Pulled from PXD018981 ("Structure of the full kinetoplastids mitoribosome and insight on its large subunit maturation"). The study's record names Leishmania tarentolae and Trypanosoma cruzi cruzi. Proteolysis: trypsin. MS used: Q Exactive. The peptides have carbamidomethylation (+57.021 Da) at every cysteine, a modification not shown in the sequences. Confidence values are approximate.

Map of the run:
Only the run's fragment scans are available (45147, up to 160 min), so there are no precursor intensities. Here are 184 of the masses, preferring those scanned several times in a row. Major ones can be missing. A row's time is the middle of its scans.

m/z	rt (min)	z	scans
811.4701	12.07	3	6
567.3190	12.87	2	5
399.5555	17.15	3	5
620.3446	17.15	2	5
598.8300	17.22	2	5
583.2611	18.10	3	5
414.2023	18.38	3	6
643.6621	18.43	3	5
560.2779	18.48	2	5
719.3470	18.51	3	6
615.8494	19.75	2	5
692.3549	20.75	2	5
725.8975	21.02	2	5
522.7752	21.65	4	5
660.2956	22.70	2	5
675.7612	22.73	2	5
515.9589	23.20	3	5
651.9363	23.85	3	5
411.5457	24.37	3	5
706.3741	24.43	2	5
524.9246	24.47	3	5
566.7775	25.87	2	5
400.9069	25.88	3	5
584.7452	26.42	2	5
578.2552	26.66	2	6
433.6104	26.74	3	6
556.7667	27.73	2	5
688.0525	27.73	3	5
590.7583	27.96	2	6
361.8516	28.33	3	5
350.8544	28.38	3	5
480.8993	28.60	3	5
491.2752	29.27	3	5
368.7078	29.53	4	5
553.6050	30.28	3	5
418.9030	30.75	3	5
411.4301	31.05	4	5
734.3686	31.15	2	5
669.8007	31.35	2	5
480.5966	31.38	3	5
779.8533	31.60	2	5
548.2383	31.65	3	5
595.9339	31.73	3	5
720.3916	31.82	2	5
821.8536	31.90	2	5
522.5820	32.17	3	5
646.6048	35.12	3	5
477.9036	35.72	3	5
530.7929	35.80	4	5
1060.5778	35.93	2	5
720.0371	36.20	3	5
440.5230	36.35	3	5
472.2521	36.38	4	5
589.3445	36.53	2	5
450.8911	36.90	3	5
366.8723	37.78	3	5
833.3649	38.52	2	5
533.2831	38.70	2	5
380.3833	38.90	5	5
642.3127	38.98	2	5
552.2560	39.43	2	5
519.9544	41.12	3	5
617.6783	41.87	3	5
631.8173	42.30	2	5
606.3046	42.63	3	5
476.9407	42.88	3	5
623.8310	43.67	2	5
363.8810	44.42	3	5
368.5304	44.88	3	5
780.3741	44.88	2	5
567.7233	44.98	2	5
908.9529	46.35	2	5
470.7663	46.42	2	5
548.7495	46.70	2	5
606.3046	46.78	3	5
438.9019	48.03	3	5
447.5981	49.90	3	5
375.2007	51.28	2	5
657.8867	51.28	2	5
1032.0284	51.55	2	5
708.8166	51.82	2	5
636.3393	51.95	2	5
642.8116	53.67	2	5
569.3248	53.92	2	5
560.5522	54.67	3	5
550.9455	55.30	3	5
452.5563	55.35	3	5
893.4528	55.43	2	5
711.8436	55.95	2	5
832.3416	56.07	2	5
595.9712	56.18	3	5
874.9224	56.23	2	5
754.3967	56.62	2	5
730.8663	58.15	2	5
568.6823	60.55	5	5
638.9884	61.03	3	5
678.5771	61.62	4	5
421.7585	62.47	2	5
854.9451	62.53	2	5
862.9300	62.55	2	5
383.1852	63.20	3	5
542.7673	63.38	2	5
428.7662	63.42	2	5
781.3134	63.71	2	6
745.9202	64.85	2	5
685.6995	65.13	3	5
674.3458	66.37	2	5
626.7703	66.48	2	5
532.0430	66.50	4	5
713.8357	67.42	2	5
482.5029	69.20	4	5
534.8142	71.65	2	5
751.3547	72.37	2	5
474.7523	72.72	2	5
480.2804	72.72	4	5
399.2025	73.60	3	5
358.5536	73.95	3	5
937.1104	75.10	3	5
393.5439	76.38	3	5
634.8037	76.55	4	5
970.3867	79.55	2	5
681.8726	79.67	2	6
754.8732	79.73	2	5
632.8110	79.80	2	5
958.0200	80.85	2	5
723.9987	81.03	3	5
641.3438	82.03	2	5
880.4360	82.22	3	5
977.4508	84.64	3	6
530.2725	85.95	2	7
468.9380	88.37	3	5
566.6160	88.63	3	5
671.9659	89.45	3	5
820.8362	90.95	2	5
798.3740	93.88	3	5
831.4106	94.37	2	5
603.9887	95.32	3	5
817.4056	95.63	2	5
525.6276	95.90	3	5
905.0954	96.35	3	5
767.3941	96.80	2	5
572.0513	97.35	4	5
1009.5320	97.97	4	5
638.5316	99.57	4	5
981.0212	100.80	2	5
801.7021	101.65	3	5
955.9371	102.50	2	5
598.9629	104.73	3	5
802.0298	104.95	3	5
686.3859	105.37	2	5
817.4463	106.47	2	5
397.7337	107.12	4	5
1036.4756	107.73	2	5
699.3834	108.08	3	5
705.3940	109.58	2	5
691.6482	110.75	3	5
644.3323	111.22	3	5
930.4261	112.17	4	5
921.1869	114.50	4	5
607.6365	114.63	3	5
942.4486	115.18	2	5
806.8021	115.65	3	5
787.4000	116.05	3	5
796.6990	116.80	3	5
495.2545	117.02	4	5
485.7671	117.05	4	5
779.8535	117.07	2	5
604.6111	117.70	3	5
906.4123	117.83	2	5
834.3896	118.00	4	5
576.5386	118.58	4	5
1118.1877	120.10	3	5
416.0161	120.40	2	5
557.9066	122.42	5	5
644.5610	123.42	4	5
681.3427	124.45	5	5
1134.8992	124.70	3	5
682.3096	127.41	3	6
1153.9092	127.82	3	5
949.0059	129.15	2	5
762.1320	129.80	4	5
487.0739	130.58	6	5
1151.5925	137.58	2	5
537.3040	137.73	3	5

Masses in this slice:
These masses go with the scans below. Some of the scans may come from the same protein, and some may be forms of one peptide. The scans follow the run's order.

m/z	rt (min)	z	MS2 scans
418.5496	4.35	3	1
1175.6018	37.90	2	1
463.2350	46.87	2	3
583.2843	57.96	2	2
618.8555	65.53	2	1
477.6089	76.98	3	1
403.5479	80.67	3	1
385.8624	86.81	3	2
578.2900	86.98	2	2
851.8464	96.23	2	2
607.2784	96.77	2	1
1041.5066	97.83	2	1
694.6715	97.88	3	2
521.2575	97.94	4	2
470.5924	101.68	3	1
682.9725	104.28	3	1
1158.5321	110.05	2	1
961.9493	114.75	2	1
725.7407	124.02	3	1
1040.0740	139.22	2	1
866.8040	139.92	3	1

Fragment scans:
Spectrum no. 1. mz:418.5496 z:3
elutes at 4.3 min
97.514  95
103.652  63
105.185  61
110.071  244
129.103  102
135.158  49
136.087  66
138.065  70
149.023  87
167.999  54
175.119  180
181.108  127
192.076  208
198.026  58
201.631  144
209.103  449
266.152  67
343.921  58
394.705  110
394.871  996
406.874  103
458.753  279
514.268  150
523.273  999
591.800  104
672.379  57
Annotation: y1 (175.119), y3++ (201.631), y4++ (266.152), y6++ (394.705), y7++ (458.753), y8++ (523.273), y9++ (591.800), y9+++ (394.871), b2 (209.103), y4-NH3 (514.268), a2 (181.108), immonium H (110.071)
Top candidate: AHEKQEEARR 99%
From: Large ribosomal subunit protein uL3m (ECC02_005549, A0A7J6Y476, Trypanosoma cruzi)

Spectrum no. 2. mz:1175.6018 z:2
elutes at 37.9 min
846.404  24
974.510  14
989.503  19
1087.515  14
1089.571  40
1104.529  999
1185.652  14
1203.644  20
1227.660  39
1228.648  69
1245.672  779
Annotation: nothing assigned
Top candidate: none found

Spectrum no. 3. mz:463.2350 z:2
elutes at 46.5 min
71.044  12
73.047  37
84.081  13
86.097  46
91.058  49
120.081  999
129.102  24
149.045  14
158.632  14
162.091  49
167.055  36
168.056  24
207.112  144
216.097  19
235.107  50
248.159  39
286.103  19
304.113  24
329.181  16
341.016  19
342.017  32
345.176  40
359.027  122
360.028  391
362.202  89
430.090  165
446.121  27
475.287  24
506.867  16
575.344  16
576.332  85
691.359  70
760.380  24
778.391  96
Annotation: y2 (248.159), y3 (362.202), y4 (475.287), y5 (576.332), y6 (691.359), y7 (778.391), b2 (235.107), y1-H2O (129.102), y3-NH3 (345.176), y7-H2O (760.380), a2 (207.112), int. NT (216.097), int. SDT-H2O (286.103), int. SDT (304.113), int. TIN (329.181), immonium K-NH3 (84.081), immonium L/I (86.097), immonium F (120.081)
Top candidate: FSDTINTK 99%
From: Large ribosomal subunit protein uL3m (ECC02_005549, A0A7J6Y476, Trypanosoma cruzi)

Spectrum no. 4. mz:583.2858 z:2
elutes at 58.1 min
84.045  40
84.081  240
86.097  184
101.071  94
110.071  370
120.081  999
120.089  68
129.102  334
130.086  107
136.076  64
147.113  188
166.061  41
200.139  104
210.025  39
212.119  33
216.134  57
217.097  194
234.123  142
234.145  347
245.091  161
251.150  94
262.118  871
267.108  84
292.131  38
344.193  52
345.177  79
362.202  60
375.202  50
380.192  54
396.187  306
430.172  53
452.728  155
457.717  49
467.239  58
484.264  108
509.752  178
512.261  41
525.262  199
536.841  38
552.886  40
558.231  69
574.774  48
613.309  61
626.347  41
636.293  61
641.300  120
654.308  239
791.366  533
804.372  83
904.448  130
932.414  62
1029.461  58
Annotation: y1 (147.113), y2 (234.145), y3 (362.202), y4 (525.262), y5 (654.308), y6 (791.366), y6++ (396.187), y7 (904.448), y7++ (452.728), y8++ (509.752), b2 (262.118), b3 (375.202), b4 (512.261), b5 (641.300), b6 (804.372), b7 (932.414), y1-H2O (129.102), y1-NH3 (130.086), y2-H2O (216.134), y3-H2O (344.193), y3-NH3 (345.177), y5-H2O (636.293), b2-NH3 (245.091), b7-H2O++ (457.717), a2 (234.123), a4 (484.264), a5 (613.309), precursor-NH3++ (574.774), int. IH (251.150), int. HE (267.108), int. YQ (292.131), int. IHE (380.192), int. HEY (430.172), int. HEYQ (558.231), immonium E-H2O (84.045), immonium K-NH3 (84.081), immonium L/I (86.097), immonium Q (101.071), immonium H (110.071), immonium F (120.081), immonium Y (136.076)
Top candidate: FNIHEYQSK 99%
From: Succinate--CoA ligase [ADP-forming] subunit beta, mitochondrial (ECC02_005838, A0A7J6Y3Z5, Trypanosoma cruzi)

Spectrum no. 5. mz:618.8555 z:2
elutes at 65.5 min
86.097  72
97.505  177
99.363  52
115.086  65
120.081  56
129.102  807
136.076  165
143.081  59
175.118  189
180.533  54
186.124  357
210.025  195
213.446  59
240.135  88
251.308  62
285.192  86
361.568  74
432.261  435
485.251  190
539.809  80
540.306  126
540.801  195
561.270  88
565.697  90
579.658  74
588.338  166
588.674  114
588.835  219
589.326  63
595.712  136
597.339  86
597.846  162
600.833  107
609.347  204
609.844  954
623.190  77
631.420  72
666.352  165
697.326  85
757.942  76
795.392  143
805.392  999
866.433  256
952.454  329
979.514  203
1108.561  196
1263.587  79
Annotation: nothing assigned
Top candidate: none found

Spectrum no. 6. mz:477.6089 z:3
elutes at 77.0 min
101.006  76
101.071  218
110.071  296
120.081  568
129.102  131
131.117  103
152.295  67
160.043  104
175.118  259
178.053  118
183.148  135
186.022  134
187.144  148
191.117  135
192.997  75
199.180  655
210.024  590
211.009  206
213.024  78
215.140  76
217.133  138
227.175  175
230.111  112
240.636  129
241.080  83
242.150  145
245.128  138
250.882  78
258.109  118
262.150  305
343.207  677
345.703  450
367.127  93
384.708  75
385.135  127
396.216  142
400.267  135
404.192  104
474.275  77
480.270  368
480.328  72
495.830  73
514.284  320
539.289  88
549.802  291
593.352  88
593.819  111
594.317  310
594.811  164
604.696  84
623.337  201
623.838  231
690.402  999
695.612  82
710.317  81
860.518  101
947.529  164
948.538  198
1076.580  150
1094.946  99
Annotation: y1 (175.118), y3 (343.207), y4 (480.270), y4++ (240.636), y5 (593.352), y6 (690.402), y6++ (345.703), y8 (860.518), y9 (947.529), y9++ (474.275), y10 (1076.580), b2 (227.175), y11-H2O++ (593.819), y11-NH3++ (594.317), a2 (199.180), int. QE-CO (230.111), int. LQ (242.150), int. QE (258.109), immonium Q (101.071), immonium H (110.071)
Top candidate: ILQESGLPLHPAR 99%
From: Succinate--CoA ligase [ADP-forming] subunit beta, mitochondrial (ECC02_005838, A0A7J6Y3Z5, Trypanosoma cruzi)

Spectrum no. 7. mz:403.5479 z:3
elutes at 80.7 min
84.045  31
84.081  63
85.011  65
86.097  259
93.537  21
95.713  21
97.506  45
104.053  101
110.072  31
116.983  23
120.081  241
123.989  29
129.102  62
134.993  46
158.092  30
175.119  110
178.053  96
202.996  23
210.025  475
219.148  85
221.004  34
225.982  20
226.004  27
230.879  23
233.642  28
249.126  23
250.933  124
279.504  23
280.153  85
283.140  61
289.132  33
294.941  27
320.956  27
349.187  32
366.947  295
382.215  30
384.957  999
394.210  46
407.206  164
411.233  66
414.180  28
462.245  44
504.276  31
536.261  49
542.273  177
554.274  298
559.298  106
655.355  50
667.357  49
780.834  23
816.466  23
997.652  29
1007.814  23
Annotation: y1 (175.119), y3 (407.206), y4 (554.274), y5 (667.357), b4 (411.233), b5 (542.273), b6 (655.355), y1-NH3 (158.092), y2-NH3 (289.132), y4-H2O (536.261), b4-NH3 (394.210), int. PGQ (283.140), int. PGQM (414.180), immonium Q-NH3 (84.045), immonium K-NH3 (84.081), immonium L/I (86.097), immonium M (104.053), immonium F (120.081)
Top candidate: KPGQMLFTMR 99%
From: Uncharacterized protein (ECC02_000227, A0A7J6YK94, Trypanosoma cruzi)

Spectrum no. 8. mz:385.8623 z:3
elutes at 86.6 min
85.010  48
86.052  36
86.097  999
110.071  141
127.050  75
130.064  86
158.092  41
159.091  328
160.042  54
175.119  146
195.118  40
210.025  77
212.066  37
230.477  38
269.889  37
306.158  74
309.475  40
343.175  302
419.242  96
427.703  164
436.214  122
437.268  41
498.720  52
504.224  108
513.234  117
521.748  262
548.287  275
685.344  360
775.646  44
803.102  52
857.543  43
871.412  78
Annotation: y1 (175.119), y2 (306.158), y3 (419.242), y4 (548.287), y5 (685.344), y5++ (343.175), y6++ (436.214), y8++ (521.748), y1-NH3 (158.092), y6-NH3++ (427.703), y8-NH3++ (513.234), immonium L/I (86.097), immonium H (110.071), immonium W (159.091)
Top candidate: IGNWHELMR 99%
From: Pentacotripeptide-repeat region of PRORP domain-containing protein (LtaPh_2017200, A0A640KET7, Leishmania tarentolae)

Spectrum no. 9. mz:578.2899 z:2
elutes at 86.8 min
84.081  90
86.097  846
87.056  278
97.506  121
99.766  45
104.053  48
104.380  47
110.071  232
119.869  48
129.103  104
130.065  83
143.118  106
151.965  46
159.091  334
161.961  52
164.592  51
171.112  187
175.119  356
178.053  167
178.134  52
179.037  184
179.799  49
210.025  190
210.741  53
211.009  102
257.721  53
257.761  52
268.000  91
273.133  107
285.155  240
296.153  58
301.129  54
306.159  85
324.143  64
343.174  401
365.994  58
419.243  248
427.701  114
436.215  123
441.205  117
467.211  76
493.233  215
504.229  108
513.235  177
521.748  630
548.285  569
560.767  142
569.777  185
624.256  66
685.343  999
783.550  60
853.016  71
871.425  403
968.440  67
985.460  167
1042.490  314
The same neutral mass as scan 8, at another charge and at about the same time. The peaks in common include scan 8's y1, y2, y3, y4, y5, y5++, y6++ and y8++.
Annotation: y1 (175.119), y2 (306.159), y3 (419.243), y4 (548.285), y5 (685.343), y5++ (343.174), y6 (871.425), y6++ (436.215), y7 (985.460), y7++ (493.233), y8 (1042.490), y8++ (521.748), b2 (171.112), b3 (285.155), y6-NH3++ (427.701), y7-NH3 (968.440), y8-NH3++ (513.235), a2 (143.118), precursor-NH3++ (569.777), int. NW-CO (273.133), int. NW (301.129), int. WH (324.143), immonium L/I (86.097), immonium N (87.056), immonium M (104.053), immonium H (110.071), immonium W (159.091)
Top candidate: IGNWHELMR 99%
From: Pentacotripeptide-repeat region of PRORP domain-containing protein (LtaPh_2017200, A0A640KET7, Leishmania tarentolae)

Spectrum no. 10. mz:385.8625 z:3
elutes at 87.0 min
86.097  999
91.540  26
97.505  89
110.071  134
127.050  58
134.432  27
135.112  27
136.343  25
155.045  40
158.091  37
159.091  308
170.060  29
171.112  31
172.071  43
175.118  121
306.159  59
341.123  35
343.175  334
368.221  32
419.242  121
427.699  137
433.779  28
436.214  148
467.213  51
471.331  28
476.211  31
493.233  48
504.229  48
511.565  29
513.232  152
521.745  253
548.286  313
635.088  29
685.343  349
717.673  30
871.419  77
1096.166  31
The same neutral mass as scan 9, at another charge and at about the same time. The peaks in common include that scan's y3, y4, y5, y5++, y6, y6++, y7++ and y8++.
Annotation: y1 (175.118), y2 (306.159), y3 (419.242), y4 (548.286), y5 (685.343), y5++ (343.175), y6 (871.419), y6++ (436.214), y7++ (493.233), y8++ (521.745), b2 (171.112), y1-NH3 (158.091), y6-NH3++ (427.699), y8-NH3++ (513.232), int. GN (172.071), immonium L/I (86.097), immonium H (110.071), immonium W (159.091)
Top candidate: IGNWHELMR 99%
From: Pentacotripeptide-repeat region of PRORP domain-containing protein (LtaPh_2017200, A0A640KET7, Leishmania tarentolae)

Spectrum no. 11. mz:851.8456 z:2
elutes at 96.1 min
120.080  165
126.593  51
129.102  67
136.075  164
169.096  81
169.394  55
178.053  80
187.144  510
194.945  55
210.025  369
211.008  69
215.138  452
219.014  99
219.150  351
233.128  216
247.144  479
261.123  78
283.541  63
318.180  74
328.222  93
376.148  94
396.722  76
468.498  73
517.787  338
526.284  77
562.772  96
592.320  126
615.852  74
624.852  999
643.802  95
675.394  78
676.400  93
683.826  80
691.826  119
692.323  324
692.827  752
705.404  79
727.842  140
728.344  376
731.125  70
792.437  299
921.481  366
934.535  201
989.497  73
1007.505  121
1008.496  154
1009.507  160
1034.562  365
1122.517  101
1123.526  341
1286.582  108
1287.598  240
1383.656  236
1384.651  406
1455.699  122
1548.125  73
Annotation: nothing assigned
Top candidate: unassigned

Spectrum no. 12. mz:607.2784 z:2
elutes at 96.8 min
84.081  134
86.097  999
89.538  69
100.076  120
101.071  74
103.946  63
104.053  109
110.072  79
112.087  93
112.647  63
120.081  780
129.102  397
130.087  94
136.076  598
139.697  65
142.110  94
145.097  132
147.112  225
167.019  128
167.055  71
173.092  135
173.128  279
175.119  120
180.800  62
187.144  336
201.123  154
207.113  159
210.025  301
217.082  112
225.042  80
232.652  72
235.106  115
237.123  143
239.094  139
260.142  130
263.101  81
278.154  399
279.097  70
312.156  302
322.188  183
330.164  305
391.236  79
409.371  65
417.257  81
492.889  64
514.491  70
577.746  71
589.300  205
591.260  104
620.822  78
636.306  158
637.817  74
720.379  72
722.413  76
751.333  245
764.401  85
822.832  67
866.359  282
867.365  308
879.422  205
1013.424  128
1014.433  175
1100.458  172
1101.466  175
Annotation: y1 (175.119), y2 (322.188), y5 (636.306), y6 (751.333), y7 (866.359), y8 (1013.424), y9 (1100.458), b2 (201.123), a2 (173.128), immonium L/I (86.097), immonium R-NH3 (112.087), immonium F (120.081), y7 isotope (867.365), y9 isotope (1101.466)
Top candidate: LSFDDNAEFR 99%
From: Succinate--CoA ligase [ADP-forming] subunit beta, mitochondrial (ECC02_005838, A0A7J6Y3Z5, Trypanosoma cruzi)

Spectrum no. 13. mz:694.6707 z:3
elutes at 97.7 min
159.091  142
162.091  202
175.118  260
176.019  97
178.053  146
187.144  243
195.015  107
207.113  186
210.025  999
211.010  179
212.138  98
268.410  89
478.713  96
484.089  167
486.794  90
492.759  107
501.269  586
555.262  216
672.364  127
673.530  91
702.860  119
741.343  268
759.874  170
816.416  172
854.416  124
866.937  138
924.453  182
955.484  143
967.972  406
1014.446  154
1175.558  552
Annotation: y1 (175.118), y4 (555.262), y5 (741.343), y6 (854.416), y7 (955.484), y9 (1175.558), y11++ (702.860), y12++ (759.874), y13++ (816.416), y14++ (866.937), y15++ (924.453), y16++ (967.972), a2 (207.113), immonium W (159.091)
Top candidate: FSDTINTKGYTLWNEHR 99%
From: Large ribosomal subunit protein uL3m (ECC02_005549, A0A7J6Y476, Trypanosoma cruzi)

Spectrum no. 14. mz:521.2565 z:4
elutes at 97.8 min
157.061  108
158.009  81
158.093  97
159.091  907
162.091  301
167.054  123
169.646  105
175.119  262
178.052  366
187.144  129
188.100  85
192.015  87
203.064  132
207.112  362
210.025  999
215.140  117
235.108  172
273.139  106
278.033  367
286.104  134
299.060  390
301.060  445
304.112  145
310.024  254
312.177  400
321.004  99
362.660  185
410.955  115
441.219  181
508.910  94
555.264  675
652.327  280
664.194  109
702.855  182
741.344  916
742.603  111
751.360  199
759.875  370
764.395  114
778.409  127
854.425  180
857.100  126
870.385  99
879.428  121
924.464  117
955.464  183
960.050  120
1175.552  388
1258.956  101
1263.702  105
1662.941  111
Same neutral mass as scan 13, in a different charge state and at about the same time. The peaks in common include that scan's y4, y5, y6, y7, y9, y11++, y12++ and y15++.
Annotation: y1 (175.119), y2 (312.177), y3 (441.219), y4 (555.264), y5 (741.344), y6 (854.425), y7 (955.464), y9 (1175.552), y10++ (652.327), y11++ (702.855), y12++ (759.875), y15++ (924.464), b2 (235.108), y1-NH3 (158.093), y5-NH3++ (362.660), y12-NH3++ (751.360), a2 (207.112), int. TI-CO (187.144), int. SD (203.064), int. TI (215.140), int. SDT-H2O (286.104), int. SDT (304.112), immonium W (159.091)
Top candidate: FSDTINTKGYTLWNEHR 99%
From: Large ribosomal subunit protein uL3m (ECC02_005549, A0A7J6Y476, Trypanosoma cruzi)

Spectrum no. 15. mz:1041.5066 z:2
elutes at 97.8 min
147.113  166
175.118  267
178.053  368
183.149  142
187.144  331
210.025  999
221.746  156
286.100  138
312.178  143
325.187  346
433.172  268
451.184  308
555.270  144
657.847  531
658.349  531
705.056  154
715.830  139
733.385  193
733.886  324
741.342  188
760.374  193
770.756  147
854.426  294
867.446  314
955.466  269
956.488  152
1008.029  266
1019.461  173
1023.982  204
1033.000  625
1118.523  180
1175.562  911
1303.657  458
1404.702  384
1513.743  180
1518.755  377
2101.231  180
The same neutral mass as scan 14, in a different charge state and at about the same time. Recurring here: that scan's y1, y2, y4, y5, y6, y7 and y9.
Annotation: y1 (175.118), y2 (312.178), y4 (555.270), y5 (741.342), y6 (854.426), y7 (955.466), y8 (1118.523), y9 (1175.562), y10 (1303.657), y11 (1404.702), y12 (1518.755), b4 (451.184), b4-H2O (433.172), precursor-NH3++ (1033.000)
Top candidate: FSDTINTKGYTLWNEHR 99%
From: Large ribosomal subunit protein uL3m (ECC02_005549, A0A7J6Y476, Trypanosoma cruzi)

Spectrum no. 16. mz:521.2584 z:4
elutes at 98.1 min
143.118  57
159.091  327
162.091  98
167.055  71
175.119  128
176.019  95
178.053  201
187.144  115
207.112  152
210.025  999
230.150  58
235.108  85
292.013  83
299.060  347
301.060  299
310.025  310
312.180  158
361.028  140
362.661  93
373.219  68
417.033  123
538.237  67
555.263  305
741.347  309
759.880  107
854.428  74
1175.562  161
The same neutral mass as scan 15, in a different charge state and at about the same time. Shared peaks include that scan's y1, y2, y4, y5, y6 and y9.
Annotation: y1 (175.119), y2 (312.180), y4 (555.263), y5 (741.347), y6 (854.428), y9 (1175.562), y12++ (759.880), b2 (235.108), y4-NH3 (538.237), y5-NH3++ (362.661), a2 (207.112), immonium W (159.091)
Top candidate: FSDTINTKGYTLWNEHR 99%
From: Large ribosomal subunit protein uL3m (ECC02_005549, A0A7J6Y476, Trypanosoma cruzi)

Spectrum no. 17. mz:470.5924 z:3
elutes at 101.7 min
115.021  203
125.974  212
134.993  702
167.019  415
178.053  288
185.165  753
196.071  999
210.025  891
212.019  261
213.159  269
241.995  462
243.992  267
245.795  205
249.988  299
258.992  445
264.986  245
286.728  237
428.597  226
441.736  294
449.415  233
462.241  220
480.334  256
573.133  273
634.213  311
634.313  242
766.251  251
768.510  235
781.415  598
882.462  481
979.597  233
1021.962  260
Annotation: y6 (781.415), y7 (882.462), y7++ (441.736), b2 (213.159), a2 (185.165)
Top candidate: LVDSLTSYLKDR 90%
From: Uncharacterized protein (ECC02_000227, A0A7J6YK94, Trypanosoma cruzi)

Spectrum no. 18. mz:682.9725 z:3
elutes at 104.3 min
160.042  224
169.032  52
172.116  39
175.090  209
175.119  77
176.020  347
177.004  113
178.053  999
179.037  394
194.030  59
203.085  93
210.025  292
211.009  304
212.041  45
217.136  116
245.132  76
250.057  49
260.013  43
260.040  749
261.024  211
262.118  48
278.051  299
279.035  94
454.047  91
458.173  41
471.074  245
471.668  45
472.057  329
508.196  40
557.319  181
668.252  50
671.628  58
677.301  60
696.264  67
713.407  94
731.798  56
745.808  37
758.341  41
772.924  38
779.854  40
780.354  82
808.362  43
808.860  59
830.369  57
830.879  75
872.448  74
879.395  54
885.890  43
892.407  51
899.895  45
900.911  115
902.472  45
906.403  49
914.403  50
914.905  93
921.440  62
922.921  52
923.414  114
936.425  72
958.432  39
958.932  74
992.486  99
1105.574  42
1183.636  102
Annotation: y1 (175.119), y4 (557.319), y6 (713.407), y9 (1105.574), y14++ (779.854), y15++ (830.369), y17++ (922.921), y18++ (958.432), b2 (203.085), y16-NH3++ (885.890), y17-NH3++ (914.403), a2 (175.090), precursor-NH3+++ (677.301), y17-NH3++ isotope (914.905), y18++ isotope (958.932)
Top candidate: MAGQTGASAETYQGVPVWR plus a calcium ion in place of two protons (+37.947 Da), site not determined 40%
From: Large ribosomal subunit protein uL3m (ECC02_005549, A0A7J6Y476, Trypanosoma cruzi), if the peptide is right

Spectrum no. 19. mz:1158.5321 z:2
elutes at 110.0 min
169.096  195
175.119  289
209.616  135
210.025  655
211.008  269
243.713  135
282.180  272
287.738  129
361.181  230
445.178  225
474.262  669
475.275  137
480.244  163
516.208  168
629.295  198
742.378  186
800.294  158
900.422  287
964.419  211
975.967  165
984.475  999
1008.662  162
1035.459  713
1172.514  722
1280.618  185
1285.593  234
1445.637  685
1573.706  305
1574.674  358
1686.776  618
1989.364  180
Annotation: nothing assigned
Top candidate: no reliable match
A peptide near this m/z would explain some peaks: MTDPALLQCLHACNTDIGER, charge 2, m/z 1158.03; its peaks: y1 (175.119), y3 (361.181), b4 (445.178), b5 (516.208), b6 (629.295), b7 (742.378), y8 (964.419), y9 (1035.459), y10 (1172.514), b11 (1280.618), y11 (1285.593), y14 (1686.776)

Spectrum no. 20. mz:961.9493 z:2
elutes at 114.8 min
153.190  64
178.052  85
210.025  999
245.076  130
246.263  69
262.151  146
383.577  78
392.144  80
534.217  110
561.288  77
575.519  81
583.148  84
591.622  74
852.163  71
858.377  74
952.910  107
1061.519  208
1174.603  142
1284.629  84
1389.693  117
Annotation: y5 (561.288), y10 (1061.519), y11 (1174.603), y13 (1389.693), b2 (245.076), b3 (392.144), b5 (534.217), y8-NH3 (858.377), y12-H2O (1284.629)
Top candidate: DEFAASQLVSQADVEDAK 90%
From: Large ribosomal subunit protein uL3m (ECC02_005549, A0A7J6Y476, Trypanosoma cruzi)

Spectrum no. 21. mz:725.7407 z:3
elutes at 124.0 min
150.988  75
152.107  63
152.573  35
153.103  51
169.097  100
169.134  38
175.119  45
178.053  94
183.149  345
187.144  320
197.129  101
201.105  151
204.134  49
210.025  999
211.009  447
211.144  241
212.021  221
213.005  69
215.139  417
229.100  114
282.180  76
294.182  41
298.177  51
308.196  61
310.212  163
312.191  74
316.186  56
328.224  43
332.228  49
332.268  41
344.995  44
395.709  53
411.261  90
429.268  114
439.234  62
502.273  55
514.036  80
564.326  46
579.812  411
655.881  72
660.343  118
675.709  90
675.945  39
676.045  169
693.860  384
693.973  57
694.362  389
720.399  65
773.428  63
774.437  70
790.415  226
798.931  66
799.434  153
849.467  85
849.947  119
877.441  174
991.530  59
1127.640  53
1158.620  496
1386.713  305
Annotation: y2 (204.134), y3 (332.228), y7 (790.415), y7++ (395.709), y8 (877.441), y8++ (439.234), y11 (1158.620), y11++ (579.812), y13 (1386.713), y13++ (693.860), y15++ (798.931), y16++ (849.467), y19+++ (675.709), int. PAL (282.180), int. ITP-H2O (294.182), int. LSP (298.177), int. PIP (308.196), int. LTI-H2O (310.212), int. ITP (312.191), int. TIT (316.186), int. LTI (328.224), int. LTIT (429.268), y19+++ isotope (676.045), y13++ isotope (694.362), y15++ isotope (799.434)
Top candidate: FLTITPIPMPALSPTMEKGK isolated at M+3 90%
From: Dihydrolipoamide acetyltransferase component of pyruvate dehydrogenase complex (LtaPh_3627200, A0A640KUM4, Leishmania tarentolae)

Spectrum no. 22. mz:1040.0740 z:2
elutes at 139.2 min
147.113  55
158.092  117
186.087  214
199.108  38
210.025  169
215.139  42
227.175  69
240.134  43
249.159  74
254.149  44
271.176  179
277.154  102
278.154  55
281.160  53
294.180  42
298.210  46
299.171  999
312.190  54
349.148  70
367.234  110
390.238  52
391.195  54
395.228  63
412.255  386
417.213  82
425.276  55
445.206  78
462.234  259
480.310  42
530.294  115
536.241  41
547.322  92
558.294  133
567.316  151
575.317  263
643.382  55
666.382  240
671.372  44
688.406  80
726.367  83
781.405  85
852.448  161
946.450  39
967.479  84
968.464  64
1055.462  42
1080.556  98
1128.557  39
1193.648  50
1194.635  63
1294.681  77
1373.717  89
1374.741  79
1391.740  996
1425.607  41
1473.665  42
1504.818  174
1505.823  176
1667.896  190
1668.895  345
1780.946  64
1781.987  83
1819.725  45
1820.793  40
Annotation: y1 (147.113), y5 (567.316), y6 (666.382), y7 (781.405), y8 (852.448), y9 (967.479), y10 (1080.556), y11 (1193.648), y12 (1294.681), y13 (1391.740), y14 (1504.818), y15 (1667.896), y16 (1780.946), b2 (186.087), b3 (299.171), b4 (412.255), b5 (575.317), b6 (688.406), y13-H2O (1373.717), y13-NH3 (1374.741), b3-H2O (281.160), b4-NH3 (395.228), b5-NH3 (558.294), b6-NH3 (671.372), a2 (158.092), a3 (271.176), a5 (547.322), int. PT (199.108), int. TL (215.139), int. LI (227.175), int. IY-CO (249.159), int. IY (277.154), int. LPT-H2O (294.180), int. ALI (298.210), int. LPT (312.190), int. LIY (390.238), int. LPTL (425.276), y14 isotope (1505.823), y15 isotope (1668.895)
Top candidate: NALIYLPTLIDADVGTYVK 99%
From: Large ribosomal subunit protein uL3m (ECC02_005549, A0A7J6Y476, Trypanosoma cruzi)

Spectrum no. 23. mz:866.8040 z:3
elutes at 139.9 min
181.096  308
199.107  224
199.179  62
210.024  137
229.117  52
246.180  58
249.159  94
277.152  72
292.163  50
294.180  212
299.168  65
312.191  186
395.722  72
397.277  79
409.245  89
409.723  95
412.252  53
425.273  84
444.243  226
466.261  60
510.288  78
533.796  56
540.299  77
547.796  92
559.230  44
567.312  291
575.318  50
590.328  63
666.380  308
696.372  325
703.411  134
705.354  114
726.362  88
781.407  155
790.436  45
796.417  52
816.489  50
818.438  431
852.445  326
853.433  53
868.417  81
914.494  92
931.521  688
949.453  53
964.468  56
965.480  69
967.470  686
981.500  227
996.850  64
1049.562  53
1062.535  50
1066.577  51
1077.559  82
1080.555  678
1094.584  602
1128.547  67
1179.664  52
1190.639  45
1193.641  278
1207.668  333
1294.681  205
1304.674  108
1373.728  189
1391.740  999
Against scan 22, this peptide measures about 519.26 Da heavier. The peaks in common include that scan's y6, y7, y8, y9, y10, y11, y12 and y13. Moved by the same mass: that scan's b2 to 705.354 (b6 here), b3 to 818.438 (b7 here), b4 to 931.521 (b8 here), b5 to 1094.584 (b9 here), b6 to 1207.668 (b10 here).
Annotation: y2 (246.180), y3 (409.245), y4 (510.288), y5 (567.312), y6 (666.380), y7 (781.407), y8 (852.445), y9 (967.470), y10 (1080.555), y11 (1193.641), y12 (1294.681), y13 (1391.740), y13++ (696.372), b2 (229.117), b6 (705.354), b7 (818.438), b7++ (409.723), b8 (931.521), b8++ (466.261), b9 (1094.584), b9++ (547.796), b10 (1207.668), y9-H2O (949.453), y10-H2O (1062.535), y13-H2O (1373.728), b8-NH3 (914.494), b9-NH3 (1077.559), b10-NH3 (1190.639), int. PT-H2O (181.096), int. PT (199.107), int. IY-CO (249.159), int. IY (277.152), int. YK (292.163), int. LPT-H2O (294.180), int. NAL (299.168), int. LPT (312.191), int. NALI (412.252), int. LPTL (425.273), int. PTLID (540.299)
Top candidate: IDYKNALIYLPTLIDADVGTYVK 99%
From: Large ribosomal subunit protein uL3m (ECC02_005549, A0A7J6Y476, Trypanosoma cruzi)

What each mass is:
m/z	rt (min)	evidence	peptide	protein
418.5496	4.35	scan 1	AHEKQEEARR	Large ribosomal subunit protein uL3m (A0A7J6Y476)
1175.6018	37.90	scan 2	not assigned	-
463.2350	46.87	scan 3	FSDTINTK	Large ribosomal subunit protein uL3m (A0A7J6Y476)
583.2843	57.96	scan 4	FNIHEYQSK	Succinate--CoA ligase [ADP-forming] subunit beta, mitochondrial (A0A7J6Y3Z5)
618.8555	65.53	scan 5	not assigned	-
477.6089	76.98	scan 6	ILQESGLPLHPAR	Succinate--CoA ligase [ADP-forming] subunit beta, mitochondrial (A0A7J6Y3Z5)
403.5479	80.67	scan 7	KPGQMLFTMR	Uncharacterized protein (A0A7J6YK94)
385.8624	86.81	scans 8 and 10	IGNWHELMR	Pentacotripeptide-repeat region of PRORP domain-containing protein (A0A640KET7)
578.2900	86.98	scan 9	IGNWHELMR	Pentacotripeptide-repeat region of PRORP domain-containing protein (A0A640KET7)
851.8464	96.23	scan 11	not assigned	-
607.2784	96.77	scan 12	LSFDDNAEFR	Succinate--CoA ligase [ADP-forming] subunit beta, mitochondrial (A0A7J6Y3Z5)
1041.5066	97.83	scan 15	FSDTINTKGYTLWNEHR	Large ribosomal subunit protein uL3m (A0A7J6Y476)
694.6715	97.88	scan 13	FSDTINTKGYTLWNEHR	Large ribosomal subunit protein uL3m (A0A7J6Y476)
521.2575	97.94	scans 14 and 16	FSDTINTKGYTLWNEHR	Large ribosomal subunit protein uL3m (A0A7J6Y476)
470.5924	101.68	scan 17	LVDSLTSYLKDR	Uncharacterized protein (A0A7J6YK94)
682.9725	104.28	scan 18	MAGQTGASAETYQGVPVWR plus a calcium ion in place of two protons (+37.947 Da), site not determined (only a guess)	Large ribosomal subunit protein uL3m (A0A7J6Y476), if the peptide is right
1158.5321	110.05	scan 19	not assigned	-
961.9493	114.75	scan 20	DEFAASQLVSQADVEDAK	Large ribosomal subunit protein uL3m (A0A7J6Y476)
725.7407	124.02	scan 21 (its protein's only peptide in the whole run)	FLTITPIPMPALSPTMEKGK isolated at M+3	Dihydrolipoamide acetyltransferase component of pyruvate dehydrogenase complex (A0A640KUM4) (rests on one peptide)
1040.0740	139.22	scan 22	NALIYLPTLIDADVGTYVK	Large ribosomal subunit protein uL3m (A0A7J6Y476)
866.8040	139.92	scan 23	IDYKNALIYLPTLIDADVGTYVK	Large ribosomal subunit protein uL3m (A0A7J6Y476)

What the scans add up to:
- Scans 1, 3, 13, 14, 15, 16, 20, 22 and 23: 6 peptides of Large ribosomal subunit protein uL3m (ECC02_005549, A0A7J6Y476, Trypanosoma cruzi). These scans cover residues 316-355, 392-409 and 454-463 of its 473 residues. Scan 18 may belong here too.
- Scans 4, 6 and 12: 3 peptides of Succinate--CoA ligase [ADP-forming] subunit beta, mitochondrial (ECC02_005838, A0A7J6Y3Z5, Trypanosoma cruzi). These scans cover residues 21-29, 244-253 and 389-401 of its 418 residues.
- Scans 7 and 17: 2 peptides of Uncharacterized protein (ECC02_000227, A0A7J6YK94, Trypanosoma cruzi). These scans cover residues 81-90 and 180-191 of its 225 residues.